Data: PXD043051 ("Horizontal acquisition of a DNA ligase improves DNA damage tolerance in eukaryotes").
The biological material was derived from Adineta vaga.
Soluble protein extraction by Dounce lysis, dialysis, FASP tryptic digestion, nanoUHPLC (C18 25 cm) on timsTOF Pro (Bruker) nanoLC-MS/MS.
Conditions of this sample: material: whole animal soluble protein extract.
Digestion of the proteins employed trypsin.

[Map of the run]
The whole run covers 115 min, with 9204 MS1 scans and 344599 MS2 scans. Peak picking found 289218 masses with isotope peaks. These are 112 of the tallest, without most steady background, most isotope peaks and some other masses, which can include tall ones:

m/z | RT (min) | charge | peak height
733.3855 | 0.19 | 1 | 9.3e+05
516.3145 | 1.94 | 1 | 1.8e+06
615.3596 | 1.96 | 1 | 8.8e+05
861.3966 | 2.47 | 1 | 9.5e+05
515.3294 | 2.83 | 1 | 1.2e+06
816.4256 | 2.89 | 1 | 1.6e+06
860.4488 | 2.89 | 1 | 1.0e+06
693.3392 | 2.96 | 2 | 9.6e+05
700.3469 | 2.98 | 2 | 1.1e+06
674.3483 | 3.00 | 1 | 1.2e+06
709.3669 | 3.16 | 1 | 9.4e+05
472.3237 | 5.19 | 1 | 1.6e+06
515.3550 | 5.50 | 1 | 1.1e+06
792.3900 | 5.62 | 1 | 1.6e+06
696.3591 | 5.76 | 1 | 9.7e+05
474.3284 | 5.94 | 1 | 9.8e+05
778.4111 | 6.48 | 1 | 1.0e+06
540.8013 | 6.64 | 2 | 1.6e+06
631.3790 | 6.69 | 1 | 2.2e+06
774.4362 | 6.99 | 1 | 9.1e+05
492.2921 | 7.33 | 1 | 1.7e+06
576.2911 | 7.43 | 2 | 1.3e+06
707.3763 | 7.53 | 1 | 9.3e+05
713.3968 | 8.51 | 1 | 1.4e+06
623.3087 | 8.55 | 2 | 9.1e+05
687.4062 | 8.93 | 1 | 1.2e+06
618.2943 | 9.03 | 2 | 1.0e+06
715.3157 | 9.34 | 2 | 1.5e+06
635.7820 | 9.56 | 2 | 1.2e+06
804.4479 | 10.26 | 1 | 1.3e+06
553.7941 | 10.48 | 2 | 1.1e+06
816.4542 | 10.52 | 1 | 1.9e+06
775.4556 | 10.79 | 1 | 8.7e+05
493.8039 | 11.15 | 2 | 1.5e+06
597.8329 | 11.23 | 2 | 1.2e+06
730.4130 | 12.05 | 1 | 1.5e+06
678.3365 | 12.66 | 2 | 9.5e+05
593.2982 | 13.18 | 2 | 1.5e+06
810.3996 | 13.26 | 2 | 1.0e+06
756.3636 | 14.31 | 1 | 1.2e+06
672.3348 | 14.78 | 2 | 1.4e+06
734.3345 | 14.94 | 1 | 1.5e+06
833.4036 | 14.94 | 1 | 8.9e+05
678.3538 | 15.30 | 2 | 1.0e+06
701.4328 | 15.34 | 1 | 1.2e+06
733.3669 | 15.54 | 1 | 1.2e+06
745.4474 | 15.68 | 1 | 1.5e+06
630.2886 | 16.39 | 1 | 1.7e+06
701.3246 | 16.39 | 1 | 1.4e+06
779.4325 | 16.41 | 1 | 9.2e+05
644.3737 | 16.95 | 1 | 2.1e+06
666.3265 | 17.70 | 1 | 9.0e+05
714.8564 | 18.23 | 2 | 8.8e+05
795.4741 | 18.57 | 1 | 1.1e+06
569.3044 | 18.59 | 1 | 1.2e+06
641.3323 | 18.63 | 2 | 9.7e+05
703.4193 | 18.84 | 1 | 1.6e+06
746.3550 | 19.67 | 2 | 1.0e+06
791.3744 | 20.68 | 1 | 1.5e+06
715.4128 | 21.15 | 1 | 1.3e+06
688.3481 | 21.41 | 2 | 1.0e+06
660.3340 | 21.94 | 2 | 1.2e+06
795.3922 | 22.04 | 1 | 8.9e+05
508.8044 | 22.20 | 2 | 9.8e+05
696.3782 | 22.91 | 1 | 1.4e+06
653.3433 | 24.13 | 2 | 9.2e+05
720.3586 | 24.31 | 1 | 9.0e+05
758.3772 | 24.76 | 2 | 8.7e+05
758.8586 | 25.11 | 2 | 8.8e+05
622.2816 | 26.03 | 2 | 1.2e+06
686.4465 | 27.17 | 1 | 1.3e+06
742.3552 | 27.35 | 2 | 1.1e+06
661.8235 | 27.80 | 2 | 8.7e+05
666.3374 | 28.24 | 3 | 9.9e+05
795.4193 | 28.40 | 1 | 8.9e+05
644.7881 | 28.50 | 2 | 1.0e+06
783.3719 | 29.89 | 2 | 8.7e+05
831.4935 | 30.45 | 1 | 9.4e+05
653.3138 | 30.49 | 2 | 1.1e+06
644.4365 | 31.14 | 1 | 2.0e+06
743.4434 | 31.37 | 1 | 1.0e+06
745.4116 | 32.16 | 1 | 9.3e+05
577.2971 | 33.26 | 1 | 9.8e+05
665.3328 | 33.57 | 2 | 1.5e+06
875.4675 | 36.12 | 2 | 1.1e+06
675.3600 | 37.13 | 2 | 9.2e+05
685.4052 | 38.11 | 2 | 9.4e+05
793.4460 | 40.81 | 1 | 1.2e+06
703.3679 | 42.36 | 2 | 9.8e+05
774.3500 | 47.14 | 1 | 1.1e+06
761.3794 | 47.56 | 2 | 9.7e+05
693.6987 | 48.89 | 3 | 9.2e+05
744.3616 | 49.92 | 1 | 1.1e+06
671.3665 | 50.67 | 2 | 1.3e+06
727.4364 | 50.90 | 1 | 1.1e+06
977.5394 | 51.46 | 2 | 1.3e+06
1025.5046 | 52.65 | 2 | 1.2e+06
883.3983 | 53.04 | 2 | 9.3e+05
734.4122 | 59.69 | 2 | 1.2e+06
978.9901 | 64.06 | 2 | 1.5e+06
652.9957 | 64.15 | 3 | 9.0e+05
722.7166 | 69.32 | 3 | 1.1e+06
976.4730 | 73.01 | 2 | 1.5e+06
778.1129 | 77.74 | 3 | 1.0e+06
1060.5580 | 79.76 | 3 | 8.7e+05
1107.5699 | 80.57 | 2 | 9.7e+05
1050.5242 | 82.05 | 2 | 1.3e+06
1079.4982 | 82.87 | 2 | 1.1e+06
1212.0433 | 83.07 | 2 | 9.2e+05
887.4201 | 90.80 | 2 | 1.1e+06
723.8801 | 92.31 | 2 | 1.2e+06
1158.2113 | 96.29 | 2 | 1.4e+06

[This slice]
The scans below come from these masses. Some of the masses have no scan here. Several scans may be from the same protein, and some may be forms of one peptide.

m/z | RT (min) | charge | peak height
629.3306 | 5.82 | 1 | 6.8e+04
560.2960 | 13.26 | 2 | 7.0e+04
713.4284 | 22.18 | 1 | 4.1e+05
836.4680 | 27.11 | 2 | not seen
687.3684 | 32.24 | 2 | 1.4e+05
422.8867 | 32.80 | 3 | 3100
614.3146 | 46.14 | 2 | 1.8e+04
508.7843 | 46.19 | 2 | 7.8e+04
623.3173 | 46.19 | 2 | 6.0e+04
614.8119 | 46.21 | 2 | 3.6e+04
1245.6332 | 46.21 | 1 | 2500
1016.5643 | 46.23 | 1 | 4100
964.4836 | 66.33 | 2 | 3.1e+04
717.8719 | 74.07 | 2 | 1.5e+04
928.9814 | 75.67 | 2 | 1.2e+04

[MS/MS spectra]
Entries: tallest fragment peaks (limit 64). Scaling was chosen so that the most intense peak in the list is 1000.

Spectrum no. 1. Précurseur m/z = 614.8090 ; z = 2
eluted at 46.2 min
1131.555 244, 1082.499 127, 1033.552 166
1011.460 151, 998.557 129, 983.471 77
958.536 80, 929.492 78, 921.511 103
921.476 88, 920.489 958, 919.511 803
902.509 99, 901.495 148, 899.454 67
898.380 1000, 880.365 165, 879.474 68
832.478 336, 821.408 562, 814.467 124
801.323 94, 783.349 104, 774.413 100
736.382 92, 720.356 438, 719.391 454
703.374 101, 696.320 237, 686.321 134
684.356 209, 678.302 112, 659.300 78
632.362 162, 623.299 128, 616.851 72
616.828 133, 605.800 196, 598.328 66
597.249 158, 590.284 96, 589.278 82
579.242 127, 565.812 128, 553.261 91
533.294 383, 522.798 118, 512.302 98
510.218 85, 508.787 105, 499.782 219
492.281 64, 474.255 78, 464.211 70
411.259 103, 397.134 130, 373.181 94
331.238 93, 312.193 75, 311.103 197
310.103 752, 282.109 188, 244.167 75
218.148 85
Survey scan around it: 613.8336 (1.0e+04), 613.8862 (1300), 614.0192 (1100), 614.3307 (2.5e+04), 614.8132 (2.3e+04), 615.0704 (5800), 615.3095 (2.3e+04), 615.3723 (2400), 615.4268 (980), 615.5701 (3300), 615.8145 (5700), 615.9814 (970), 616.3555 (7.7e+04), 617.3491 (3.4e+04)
Peptide call: DN[Ammonia-loss]PSLSVSDIAK
Certainty: 0.70
What each peak is: [(898.380, "b9"), (919.511, "y9"), (310.103, "b3"), (719.391, "y7"), (533.294, "y5"), (832.478, "y8"), (696.320, "b7"), (499.782, "y10-18^2"), (605.800, "precursor-18^2"), (282.109, "a3"), (880.365, "b9-18"), (632.362, "y6"), (597.249, "b6"), (1011.460, "b10"), (901.495, "y9-18"), (397.134, "b4"), (998.557, "y10-18"), (579.242, "b6-18"), (1082.499, "b11"), (814.467, "y8-18"), (678.302, "b7-18"), (508.787, "y10^2"), (783.349, "b8"), (331.238, "y3"), (510.218, "b5"), (218.148, "y2"), (983.471, "a10")]

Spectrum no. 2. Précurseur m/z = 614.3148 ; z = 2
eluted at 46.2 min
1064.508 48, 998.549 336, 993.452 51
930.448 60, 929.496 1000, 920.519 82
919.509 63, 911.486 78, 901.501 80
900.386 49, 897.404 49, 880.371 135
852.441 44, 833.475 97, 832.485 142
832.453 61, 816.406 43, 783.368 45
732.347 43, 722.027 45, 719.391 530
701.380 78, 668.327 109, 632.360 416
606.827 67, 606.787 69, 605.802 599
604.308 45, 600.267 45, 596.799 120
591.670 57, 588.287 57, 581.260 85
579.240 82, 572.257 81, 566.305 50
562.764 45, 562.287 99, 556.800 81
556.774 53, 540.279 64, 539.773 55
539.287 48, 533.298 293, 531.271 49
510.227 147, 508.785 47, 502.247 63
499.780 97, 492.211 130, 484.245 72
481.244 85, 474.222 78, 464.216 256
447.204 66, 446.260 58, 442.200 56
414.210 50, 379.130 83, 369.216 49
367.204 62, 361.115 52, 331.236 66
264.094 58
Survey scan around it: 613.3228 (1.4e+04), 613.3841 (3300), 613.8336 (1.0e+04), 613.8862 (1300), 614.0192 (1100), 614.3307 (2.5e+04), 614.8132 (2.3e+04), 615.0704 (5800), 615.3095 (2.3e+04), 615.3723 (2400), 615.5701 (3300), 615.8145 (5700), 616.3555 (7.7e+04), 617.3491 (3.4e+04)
Peptide call: not identified

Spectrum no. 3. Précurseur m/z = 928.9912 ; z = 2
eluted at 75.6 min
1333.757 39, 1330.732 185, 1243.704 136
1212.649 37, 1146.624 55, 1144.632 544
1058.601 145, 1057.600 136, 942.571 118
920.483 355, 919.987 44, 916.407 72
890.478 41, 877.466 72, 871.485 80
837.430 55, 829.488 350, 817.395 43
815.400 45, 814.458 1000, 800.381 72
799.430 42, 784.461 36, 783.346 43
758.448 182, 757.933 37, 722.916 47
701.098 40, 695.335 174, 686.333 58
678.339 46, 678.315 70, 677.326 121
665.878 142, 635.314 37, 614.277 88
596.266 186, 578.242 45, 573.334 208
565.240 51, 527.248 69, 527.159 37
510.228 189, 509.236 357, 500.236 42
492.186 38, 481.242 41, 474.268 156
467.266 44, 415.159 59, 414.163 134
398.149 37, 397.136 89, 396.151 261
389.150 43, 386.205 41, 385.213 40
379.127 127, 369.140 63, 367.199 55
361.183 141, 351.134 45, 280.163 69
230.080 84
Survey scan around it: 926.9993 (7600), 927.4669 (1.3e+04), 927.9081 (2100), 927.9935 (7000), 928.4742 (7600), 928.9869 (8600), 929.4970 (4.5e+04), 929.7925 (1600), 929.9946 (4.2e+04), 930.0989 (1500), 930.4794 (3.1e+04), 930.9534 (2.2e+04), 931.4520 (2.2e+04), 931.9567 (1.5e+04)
Peptide call: DNPSLSVSDIAK[Carbamidomethyl]VIGER
Certainty: 0.75
What each peak is: [(814.458, "y15^2"), (1144.632, "y10"), (509.236, "b5-18"), (920.483, "precursor-17^2"), (829.488, "y7"), (396.151, "b4-18"), (573.334, "y5"), (596.266, "b6-18"), (1330.732, "y12"), (758.448, "y6"), (695.335, "b7-18"), (474.268, "y4"), (1058.601, "y9 M+1"), (665.878, "y12^2"), (361.183, "y3"), (1243.704, "y11"), (1057.600, "y9"), (414.163, "b4"), (942.571, "y8"), (397.136, "b4-17"), (614.277, "b6"), (230.080, "b2"), (871.485, "y16^2"), (800.381, "b8"), (527.248, "b5"), (919.987, "precursor-18^2"), (783.346, "b8-17")]

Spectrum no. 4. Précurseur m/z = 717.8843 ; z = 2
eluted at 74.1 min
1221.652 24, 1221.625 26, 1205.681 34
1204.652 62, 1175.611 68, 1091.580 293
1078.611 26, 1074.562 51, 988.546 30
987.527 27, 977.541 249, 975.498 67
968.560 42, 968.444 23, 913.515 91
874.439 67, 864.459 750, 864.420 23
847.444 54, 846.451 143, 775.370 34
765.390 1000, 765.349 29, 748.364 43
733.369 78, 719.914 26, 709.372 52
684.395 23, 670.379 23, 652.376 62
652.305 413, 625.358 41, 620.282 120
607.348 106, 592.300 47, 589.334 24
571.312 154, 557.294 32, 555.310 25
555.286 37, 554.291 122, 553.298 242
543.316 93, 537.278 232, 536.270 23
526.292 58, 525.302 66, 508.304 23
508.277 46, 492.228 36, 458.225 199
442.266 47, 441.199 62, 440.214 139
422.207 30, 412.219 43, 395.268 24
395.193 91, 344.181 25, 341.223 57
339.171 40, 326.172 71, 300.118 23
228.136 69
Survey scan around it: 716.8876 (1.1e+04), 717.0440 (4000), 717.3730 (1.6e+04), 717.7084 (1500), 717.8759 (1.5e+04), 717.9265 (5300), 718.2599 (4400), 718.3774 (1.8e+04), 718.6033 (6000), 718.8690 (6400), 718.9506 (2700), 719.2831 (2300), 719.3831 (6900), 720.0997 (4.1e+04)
Peptide call: ETLNLVLDNFTR
Certainty: 0.99
What each peak is: [(765.390, "y6"), (864.459, "y7"), (652.305, "y5"), (1091.580, "y9"), (977.541, "y8"), (553.298, "b5-18"), (537.278, "y4"), (458.225, "b4"), (571.312, "b5"), (846.451, "y7-18"), (440.214, "b4-18"), (543.316, "a5"), (326.172, "b3-18"), (228.136, "LN internal"), (441.199, "b4-17"), (709.372, "precursor-17^2"), (1074.562, "y9-17"), (442.266, "TLNL internal"), (748.364, "y6-17"), (344.181, "b3"), (670.379, "b6")]

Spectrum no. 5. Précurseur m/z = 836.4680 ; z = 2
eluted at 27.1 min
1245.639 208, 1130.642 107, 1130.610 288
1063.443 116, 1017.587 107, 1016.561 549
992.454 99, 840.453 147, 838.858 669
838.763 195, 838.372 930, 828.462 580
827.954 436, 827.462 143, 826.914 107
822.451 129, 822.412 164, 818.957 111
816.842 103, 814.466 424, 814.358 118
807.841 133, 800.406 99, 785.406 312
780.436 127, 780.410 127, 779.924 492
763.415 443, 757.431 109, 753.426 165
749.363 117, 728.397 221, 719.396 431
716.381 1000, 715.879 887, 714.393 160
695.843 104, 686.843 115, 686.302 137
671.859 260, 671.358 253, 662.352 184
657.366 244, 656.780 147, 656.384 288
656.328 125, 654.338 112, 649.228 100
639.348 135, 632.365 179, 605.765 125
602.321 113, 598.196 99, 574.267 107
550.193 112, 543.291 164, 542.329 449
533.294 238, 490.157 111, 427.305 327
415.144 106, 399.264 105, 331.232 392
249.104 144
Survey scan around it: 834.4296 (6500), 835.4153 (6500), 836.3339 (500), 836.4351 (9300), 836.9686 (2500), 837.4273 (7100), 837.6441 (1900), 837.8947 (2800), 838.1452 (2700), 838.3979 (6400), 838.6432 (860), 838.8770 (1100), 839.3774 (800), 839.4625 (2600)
Peptide call: IKK[Carbamidomethyl]DNPSLSVSDIAK
Certainty: 0.70
What each peak is: [(716.381, "y13^2 M+1"), (715.879, "y13^2"), (828.462, "precursor-17^2 M+1"), (1016.561, "y10"), (779.924, "y14^2"), (542.329, "b4"), (763.415, "b14^2"), (827.954, "precursor-17^2"), (719.396, "y7"), (814.466, "y8-18"), (331.232, "y3"), (427.305, "b3"), (656.384, "b5"), (1130.610, "y11"), (671.859, "b12^2 M+1"), (671.358, "b12^2"), (533.294, "y5"), (1245.639, "y12"), (662.352, "b12-18^2"), (632.365, "y6"), (753.426, "b6"), (543.291, "KK[Carbamidomethyl]DN internal"), (840.453, "b7"), (827.462, "precursor-18^2"), (639.348, "b5-17"), (822.451, "b7-18")]

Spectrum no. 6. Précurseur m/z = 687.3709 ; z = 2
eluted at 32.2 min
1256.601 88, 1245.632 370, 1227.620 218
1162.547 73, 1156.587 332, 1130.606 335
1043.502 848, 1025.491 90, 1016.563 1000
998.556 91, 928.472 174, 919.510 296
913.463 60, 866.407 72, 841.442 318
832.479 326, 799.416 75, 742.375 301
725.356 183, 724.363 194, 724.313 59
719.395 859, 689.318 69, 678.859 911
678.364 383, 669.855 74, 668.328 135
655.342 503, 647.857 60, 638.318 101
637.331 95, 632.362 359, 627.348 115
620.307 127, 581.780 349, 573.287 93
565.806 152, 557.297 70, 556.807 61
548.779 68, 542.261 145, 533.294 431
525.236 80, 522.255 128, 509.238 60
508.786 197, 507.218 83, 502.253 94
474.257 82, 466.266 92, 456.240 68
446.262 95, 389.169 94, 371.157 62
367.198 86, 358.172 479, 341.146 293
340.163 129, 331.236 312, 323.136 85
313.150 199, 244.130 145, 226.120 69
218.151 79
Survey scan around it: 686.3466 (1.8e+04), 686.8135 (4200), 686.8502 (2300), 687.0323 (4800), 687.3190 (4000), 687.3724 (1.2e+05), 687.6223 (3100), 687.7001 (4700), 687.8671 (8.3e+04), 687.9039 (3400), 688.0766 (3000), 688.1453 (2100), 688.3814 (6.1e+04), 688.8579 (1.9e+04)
Peptide call: KDNPSLSVSDIAK
Certainty: 0.99
What each peak is: [(1016.563, "y10"), (678.859, "precursor-17^2"), (719.395, "y7"), (1043.502, "b10"), (655.342, "b6"), (358.172, "b3"), (533.294, "y5"), (678.364, "precursor-18^2"), (1245.632, "y12"), (632.362, "y6"), (1130.606, "y11"), (1156.587, "b11"), (832.479, "y8"), (841.442, "b8"), (331.236, "y3"), (742.375, "b7"), (919.510, "y9"), (341.146, "b3-17"), (1227.620, "b12"), (508.786, "y10^2"), (724.363, "b7-18"), (928.472, "b9"), (565.806, "y11^2"), (542.261, "b5"), (244.130, "b2"), (340.163, "b3-18"), (522.255, "b10^2"), (627.348, "a6"), (638.318, "b6-17"), (637.331, "b6-18"), (446.262, "y4"), (389.169, "SVSD internal"), (998.556, "y10-18"), (1025.491, "b10-18"), (525.236, "b5-17"), (218.151, "y2"), (557.297, "y11-17^2"), (226.120, "b2-18"), (556.807, "y11-18^2")]

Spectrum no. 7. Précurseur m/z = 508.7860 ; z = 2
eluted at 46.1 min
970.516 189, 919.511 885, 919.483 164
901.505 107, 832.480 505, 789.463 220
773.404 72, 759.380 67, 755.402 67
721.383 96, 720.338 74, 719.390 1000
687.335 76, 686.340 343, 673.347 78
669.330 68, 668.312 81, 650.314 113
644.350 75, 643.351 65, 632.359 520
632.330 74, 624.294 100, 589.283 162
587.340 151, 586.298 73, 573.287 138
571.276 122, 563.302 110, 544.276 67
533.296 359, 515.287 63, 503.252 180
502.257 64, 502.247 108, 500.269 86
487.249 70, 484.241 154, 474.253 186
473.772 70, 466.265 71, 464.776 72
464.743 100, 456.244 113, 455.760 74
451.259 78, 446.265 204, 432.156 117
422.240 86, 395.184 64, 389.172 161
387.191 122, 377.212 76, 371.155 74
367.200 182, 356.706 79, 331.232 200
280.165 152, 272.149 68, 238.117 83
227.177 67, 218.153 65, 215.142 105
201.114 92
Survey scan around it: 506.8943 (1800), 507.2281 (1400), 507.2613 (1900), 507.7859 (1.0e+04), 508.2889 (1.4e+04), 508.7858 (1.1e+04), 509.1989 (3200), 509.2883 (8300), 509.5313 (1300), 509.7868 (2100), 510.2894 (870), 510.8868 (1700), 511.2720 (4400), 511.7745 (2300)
Compared with scan 6, this peptide measures about 357.17 Da lighter. Shared peaks include scan 6's y2, y3, y4, y5, y6, y7, y8 and y9. Shifted by that mass: that scan's b10 to 686.340 (b7 here).
Peptide call: PSLSVSDIAK
Certainty: 0.99
What each peak is: [(719.390, "y7"), (919.511, "y9"), (632.359, "y6"), (832.480, "y8"), (533.296, "y5"), (686.340, "b7"), (446.265, "y4"), (331.232, "y3"), (367.200, "b4-18"), (280.165, "b3-18"), (387.191, "SDIA internal"), (901.505, "y9-18"), (500.269, "precursor-17^2"), (668.312, "b7-18"), (451.259, "y9-18^2"), (466.265, "b5-18"), (218.153, "y2"), (515.287, "y5-18")]

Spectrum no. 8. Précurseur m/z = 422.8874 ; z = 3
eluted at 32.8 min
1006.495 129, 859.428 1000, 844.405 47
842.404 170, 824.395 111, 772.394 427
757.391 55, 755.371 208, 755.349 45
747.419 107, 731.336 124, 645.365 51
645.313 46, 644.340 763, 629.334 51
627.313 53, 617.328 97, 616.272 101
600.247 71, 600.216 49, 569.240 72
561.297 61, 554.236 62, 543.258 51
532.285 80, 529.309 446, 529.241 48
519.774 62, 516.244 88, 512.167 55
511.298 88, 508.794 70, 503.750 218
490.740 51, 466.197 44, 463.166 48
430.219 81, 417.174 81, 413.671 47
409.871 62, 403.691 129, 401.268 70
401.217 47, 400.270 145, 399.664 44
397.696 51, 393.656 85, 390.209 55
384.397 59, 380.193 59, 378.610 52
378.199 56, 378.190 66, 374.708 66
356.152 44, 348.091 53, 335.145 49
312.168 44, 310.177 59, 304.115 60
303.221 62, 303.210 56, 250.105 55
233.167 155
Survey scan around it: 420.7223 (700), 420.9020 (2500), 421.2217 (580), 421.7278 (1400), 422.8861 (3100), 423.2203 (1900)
Peptide call: FLFSQDERPK
Certainty: 0.70
Lower-ranked matches: FIFSQDERPK (0.30)
Leucine and isoleucine cannot be told apart here.
What each peak is for the first candidate: [(859.428, "y7"), (644.340, "y5"), (529.309, "y4"), (772.394, "y6"), (503.750, "y8^2"), (755.371, "y6-17"), (842.404, "y7-17"), (233.167, "a2"), (400.270, "y3"), (1006.495, "y8"), (511.298, "y4-18"), (430.219, "y7^2"), (378.190, "y6-17^2"), (627.313, "y5-17"), (529.241, "QDER internal")]

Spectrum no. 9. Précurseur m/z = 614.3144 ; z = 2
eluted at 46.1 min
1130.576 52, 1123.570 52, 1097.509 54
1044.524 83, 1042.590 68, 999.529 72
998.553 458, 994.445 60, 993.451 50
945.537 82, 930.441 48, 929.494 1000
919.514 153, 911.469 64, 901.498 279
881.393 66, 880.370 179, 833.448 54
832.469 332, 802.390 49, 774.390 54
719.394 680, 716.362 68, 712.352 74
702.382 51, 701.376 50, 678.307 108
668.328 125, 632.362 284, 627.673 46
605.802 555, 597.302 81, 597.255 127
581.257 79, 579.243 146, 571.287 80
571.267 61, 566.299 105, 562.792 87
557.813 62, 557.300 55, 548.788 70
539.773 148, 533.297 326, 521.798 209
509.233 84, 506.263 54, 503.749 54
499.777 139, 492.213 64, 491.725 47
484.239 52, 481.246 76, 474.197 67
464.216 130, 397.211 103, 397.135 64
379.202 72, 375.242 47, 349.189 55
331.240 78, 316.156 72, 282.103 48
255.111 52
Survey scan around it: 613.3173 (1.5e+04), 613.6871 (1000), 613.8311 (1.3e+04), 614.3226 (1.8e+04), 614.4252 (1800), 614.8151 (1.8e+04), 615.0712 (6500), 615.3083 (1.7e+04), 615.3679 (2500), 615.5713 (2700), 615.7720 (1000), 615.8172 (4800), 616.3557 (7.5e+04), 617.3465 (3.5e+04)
Compared with scan 6, the neutral mass is about 146.11 Da lighter. The peaks in common include scan 6's y3, y5, y6, y7 and y8. Shifted by that mass: that scan's b6 to 509.233 (b5 here).
Peptide call: DNPS[Dehydrated]LSVSDIAK
Certainty: 0.85
What each peak is: [(719.394, "y7"), (605.802, "precursor-17^2"), (998.553, "y10"), (832.469, "y8"), (533.297, "y5"), (632.362, "y6"), (901.498, "y9"), (880.370, "b9-17"), (579.243, "b6-17"), (499.777, "y10^2"), (678.307, "b7-17"), (509.233, "b5"), (331.240, "y3"), (492.213, "b5-17"), (701.376, "y7-18"), (993.451, "b10-17")]

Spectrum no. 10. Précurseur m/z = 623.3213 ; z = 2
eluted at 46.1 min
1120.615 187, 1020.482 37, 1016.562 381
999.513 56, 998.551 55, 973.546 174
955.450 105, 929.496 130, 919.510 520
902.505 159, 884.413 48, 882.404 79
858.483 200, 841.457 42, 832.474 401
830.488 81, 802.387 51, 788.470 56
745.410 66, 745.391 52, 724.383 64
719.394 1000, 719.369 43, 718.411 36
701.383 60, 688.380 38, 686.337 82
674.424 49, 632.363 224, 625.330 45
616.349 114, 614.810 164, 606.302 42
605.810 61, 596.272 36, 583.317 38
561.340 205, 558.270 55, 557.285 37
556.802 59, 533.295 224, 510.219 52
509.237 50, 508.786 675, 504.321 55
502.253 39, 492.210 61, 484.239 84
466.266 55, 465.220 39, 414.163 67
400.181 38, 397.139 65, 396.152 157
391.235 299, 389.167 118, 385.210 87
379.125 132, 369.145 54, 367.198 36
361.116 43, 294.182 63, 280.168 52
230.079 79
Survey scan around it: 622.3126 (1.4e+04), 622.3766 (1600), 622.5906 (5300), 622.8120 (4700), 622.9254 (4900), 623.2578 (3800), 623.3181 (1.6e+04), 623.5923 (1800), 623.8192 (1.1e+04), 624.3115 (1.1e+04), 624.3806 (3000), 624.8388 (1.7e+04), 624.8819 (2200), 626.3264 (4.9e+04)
Relative to scan 9, this peptide measures about 18.01 Da heavier. Recurring here: scan 9's y5, y6, y7 and y8. Shifted by that mass, divided by the ion's charge: that scan's y9 to 919.510, y10 to 1016.562, y10^2 to 508.786.
Peptide call: DNPSLSVSDIAK
Certainty: 0.99
What each peak is: [(719.394, "y7"), (508.786, "y10^2"), (919.510, "y9"), (832.474, "y8"), (1016.562, "y10"), (533.295, "y5"), (632.363, "y6"), (614.810, "precursor-17^2"), (396.152, "b4-18"), (389.167, "SVSD internal"), (385.210, "PSLS internal"), (230.079, "b2"), (414.163, "b4"), (397.139, "b4-17"), (701.383, "y7-18"), (556.802, "y11-18^2"), (998.551, "y10-18"), (510.219, "b5-17"), (509.237, "b5-18"), (596.272, "b6-18")]

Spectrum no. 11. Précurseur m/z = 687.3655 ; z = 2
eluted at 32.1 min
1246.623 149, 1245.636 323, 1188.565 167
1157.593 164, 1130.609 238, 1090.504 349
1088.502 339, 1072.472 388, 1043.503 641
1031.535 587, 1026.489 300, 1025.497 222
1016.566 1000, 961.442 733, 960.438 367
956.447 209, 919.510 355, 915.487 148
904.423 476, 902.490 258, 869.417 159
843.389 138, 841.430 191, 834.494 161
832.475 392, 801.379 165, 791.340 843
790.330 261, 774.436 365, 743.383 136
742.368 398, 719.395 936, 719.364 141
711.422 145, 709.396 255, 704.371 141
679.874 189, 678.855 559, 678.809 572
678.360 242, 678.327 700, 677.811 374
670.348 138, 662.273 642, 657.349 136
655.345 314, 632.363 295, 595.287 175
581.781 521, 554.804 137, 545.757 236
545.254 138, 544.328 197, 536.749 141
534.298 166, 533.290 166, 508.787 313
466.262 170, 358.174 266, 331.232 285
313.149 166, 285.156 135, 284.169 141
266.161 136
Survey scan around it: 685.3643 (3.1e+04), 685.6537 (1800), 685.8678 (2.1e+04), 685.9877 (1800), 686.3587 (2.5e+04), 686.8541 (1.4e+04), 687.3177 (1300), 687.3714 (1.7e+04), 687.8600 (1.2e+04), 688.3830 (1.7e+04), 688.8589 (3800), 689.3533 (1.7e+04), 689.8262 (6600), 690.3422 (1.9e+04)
The same precursor as scan 6 and at about the same time. Shared peaks include that scan's y6, y7, y8, y9, y10, y10^2, y11 and y12.
Peptide call: KDNPSLSVSDIAK
Certainty: 0.99
What each peak is: [(1016.566, "y10"), (719.395, "y7"), (1043.503, "b10"), (678.855, "precursor-17^2"), (742.368, "b7"), (832.475, "y8"), (919.510, "y9"), (1245.636, "y12"), (655.345, "b6"), (508.787, "y10^2"), (1026.489, "b10-17"), (632.363, "y6"), (331.232, "y3"), (358.174, "b3"), (902.490, "y9-17"), (678.360, "precursor-18^2"), (1130.609, "y11"), (1025.497, "b10-18"), (841.430, "b8"), (533.290, "y5")]

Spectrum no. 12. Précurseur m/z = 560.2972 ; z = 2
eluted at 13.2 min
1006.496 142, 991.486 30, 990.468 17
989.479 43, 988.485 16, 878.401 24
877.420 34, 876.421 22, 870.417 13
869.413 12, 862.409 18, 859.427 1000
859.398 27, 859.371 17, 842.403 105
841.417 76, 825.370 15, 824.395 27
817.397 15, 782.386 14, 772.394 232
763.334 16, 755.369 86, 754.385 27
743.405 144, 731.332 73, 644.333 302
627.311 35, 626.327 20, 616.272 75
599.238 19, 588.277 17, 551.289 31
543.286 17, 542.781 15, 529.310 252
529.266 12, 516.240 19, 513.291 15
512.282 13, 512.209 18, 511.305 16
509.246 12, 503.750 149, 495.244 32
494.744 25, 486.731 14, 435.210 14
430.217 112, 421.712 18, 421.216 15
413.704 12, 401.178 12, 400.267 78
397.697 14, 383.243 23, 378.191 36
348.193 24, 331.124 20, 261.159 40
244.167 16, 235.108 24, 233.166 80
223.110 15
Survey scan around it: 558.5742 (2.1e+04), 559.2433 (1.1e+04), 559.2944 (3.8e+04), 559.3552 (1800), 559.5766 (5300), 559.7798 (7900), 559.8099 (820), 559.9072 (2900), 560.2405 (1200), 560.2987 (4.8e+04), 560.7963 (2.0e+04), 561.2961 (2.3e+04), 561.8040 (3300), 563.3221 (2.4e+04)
Peptide call: LFSQDERPK
Certainty: 0.70
Lower-ranked matches: IFSQDERPK (0.30)
Leucine and isoleucine cannot be told apart here.
What each peak is for the first candidate: [(859.427, "y7"), (644.333, "y5"), (529.310, "y4"), (772.394, "y6"), (503.750, "y8^2"), (1006.496, "y8"), (430.217, "y7^2"), (842.403, "y7-17"), (755.369, "y6-17"), (233.166, "a2"), (400.267, "y3"), (841.417, "y7-18"), (261.159, "b2"), (378.191, "y6-17^2"), (627.311, "y5-17"), (495.244, "y8-18^2 M+1"), (551.289, "precursor-18^2"), (859.398, "b7-17"), (754.385, "y6-18"), (494.744, "y8-18^2"), (235.108, "FS internal"), (348.193, "b3"), (383.243, "y3-17"), (876.421, "b7"), (331.124, "SQD internal"), (626.327, "y5-18"), (244.167, "y2"), (988.485, "y8-18"), (421.216, "y7-18^2"), (512.282, "y4-17"), (401.178, "DER internal")]

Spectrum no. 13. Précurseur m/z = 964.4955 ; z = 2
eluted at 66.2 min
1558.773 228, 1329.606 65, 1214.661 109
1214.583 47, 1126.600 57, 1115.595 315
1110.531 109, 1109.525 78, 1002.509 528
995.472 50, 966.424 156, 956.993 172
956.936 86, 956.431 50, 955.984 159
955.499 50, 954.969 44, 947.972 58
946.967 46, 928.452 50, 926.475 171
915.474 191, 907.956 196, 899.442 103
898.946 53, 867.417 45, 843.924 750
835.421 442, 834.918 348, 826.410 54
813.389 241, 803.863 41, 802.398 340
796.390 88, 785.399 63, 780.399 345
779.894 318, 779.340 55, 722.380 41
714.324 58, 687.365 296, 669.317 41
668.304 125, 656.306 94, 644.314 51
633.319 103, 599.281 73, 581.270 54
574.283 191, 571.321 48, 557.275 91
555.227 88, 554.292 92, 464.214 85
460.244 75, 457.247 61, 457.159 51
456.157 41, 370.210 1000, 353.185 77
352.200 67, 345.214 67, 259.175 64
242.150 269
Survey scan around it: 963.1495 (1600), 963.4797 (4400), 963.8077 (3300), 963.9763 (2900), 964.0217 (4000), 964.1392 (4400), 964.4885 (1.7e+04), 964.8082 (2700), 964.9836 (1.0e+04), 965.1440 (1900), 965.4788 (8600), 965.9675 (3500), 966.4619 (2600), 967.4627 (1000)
Peptide call: IQQPSC[Carbamidomethyl]VLSLDINDPTK
Certainty: 0.99
What each peak is: [(370.210, "b3"), (843.924, "y15^2"), (1002.509, "y9"), (835.421, "y15-17^2"), (834.918, "y15-18^2"), (780.399, "y14^2 M+1"), (802.398, "y7"), (779.894, "y14^2"), (1115.595, "y10"), (687.365, "y6"), (242.150, "b2"), (813.389, "b7"), (1558.773, "y14"), (907.956, "y16^2"), (915.474, "y8"), (574.283, "y5"), (926.475, "b8"), (955.984, "precursor-17^2"), (1214.661, "y11"), (899.442, "y16-17^2"), (554.292, "b5"), (557.275, "PSC[Carbamidomethyl]VL internal"), (353.185, "b3-17"), (460.244, "y4"), (352.200, "b3-18"), (345.214, "y3"), (785.399, "a7"), (714.324, "b6"), (1126.600, "b10"), (898.946, "y16-18^2"), (955.499, "precursor-18^2")]

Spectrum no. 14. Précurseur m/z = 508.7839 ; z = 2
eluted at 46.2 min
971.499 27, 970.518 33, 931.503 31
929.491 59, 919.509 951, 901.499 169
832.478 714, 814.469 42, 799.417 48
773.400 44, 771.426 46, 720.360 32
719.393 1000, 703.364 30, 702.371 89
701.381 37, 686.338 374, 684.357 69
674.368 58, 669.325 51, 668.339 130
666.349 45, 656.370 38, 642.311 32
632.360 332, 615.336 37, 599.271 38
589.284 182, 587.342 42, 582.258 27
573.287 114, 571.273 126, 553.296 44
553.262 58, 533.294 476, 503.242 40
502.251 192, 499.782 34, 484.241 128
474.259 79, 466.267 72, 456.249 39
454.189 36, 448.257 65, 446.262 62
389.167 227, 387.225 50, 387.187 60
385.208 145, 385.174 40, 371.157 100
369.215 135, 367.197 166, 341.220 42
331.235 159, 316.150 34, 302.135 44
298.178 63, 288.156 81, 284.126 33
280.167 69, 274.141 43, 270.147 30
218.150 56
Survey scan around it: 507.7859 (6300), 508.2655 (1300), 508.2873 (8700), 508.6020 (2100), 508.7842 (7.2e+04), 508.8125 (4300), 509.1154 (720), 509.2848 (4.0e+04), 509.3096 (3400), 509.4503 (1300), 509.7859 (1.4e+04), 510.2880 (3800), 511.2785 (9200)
The same precursor as scan 7 and at about the same time. The peaks in common include that scan's y2, y3, y4, y5, y6, y7, y8 and y9.
Peptide call: PSLSVSDIAK
Certainty: 0.99
What each peak is: [(719.393, "y7"), (919.509, "y9"), (832.478, "y8"), (533.294, "y5"), (686.338, "b7"), (632.360, "y6"), (389.167, "SVSD internal"), (901.499, "y9-18"), (367.197, "b4-18"), (331.235, "y3"), (385.208, "b4"), (702.371, "y7-17"), (288.156, "SLS internal"), (466.267, "b5-18"), (280.167, "b3-18"), (298.178, "b3"), (446.262, "y4"), (387.187, "SDIA internal"), (218.150, "y2"), (387.225, "SLSV internal"), (799.417, "b8"), (771.426, "a8"), (553.296, "b6-18"), (302.135, "VSD internal"), (274.141, "SVS internal"), (814.469, "y8-18"), (615.336, "y6-17"), (701.381, "y7-18"), (499.782, "precursor-18^2"), (316.150, "SDI internal"), (284.126, "VSD-18 internal"), (270.147, "SLS-18 internal")]

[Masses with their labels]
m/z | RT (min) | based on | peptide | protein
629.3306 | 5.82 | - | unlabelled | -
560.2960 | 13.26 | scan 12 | LFSQDERPK (I or L uncertain) | HMG box domain-containing protein (A0A814B2E9)
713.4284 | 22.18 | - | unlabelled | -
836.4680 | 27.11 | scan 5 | IKK[Carbamidomethyl]DNPSLSVSDIAK (uncertain) | HMG box domain-containing protein (A0A814B2E9), if the peptide is right
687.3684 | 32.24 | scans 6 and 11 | KDNPSLSVSDIAK | HMG box domain-containing protein (A0A814B2E9)
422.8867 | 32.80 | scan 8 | FLFSQDERPK (I or L uncertain) | HMG box domain-containing protein (A0A814B2E9)
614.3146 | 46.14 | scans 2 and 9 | DNPS[Dehydrated]LSVSDIAK | HMG box domain-containing protein (A0A814B2E9)
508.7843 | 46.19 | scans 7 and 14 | PSLSVSDIAK | HMG box domain-containing protein (A0A814B2E9)
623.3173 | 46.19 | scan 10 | DNPSLSVSDIAK | HMG box domain-containing protein (A0A814B2E9)
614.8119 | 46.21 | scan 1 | DN[Ammonia-loss]PSLSVSDIAK (uncertain) | HMG box domain-containing protein (A0A814B2E9), if the peptide is right
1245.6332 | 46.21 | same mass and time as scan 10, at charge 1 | DNPSLSVSDIAK | HMG box domain-containing protein (A0A814B2E9)
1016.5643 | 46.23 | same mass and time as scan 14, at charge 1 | PSLSVSDIAK | HMG box domain-containing protein (A0A814B2E9)
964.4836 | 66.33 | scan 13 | IQQPSC[Carbamidomethyl]VLSLDINDPTK | COMM domain-containing protein (A0A815FM10)
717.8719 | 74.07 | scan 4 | ETLNLVLDNFTR | COMM domain-containing protein (A0A815FM10)
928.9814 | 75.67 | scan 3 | DNPSLSVSDIAK[Carbamidomethyl]VIGER (uncertain) | HMG box domain-containing protein (A0A814B2E9), if the peptide is right

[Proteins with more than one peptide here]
- Scans 4 and 13: 2 peptides of COMM domain-containing protein (XAT740_LOCUS30244, A0A815FM10, Adineta ricciae). These scans cover residues 25-41 and 57-68 of its 80 residues.
- Scans 6, 7, 8, 9, 10, 11, 12 and 14: 5 peptides of HMG box domain-containing protein (JYZ213_LOCUS11739, A0A814B2E9, Adineta steineri). These scans cover residues 22-31 and 34-46 of its 299 residues. Scans 1, 3 and 5 may belong here too.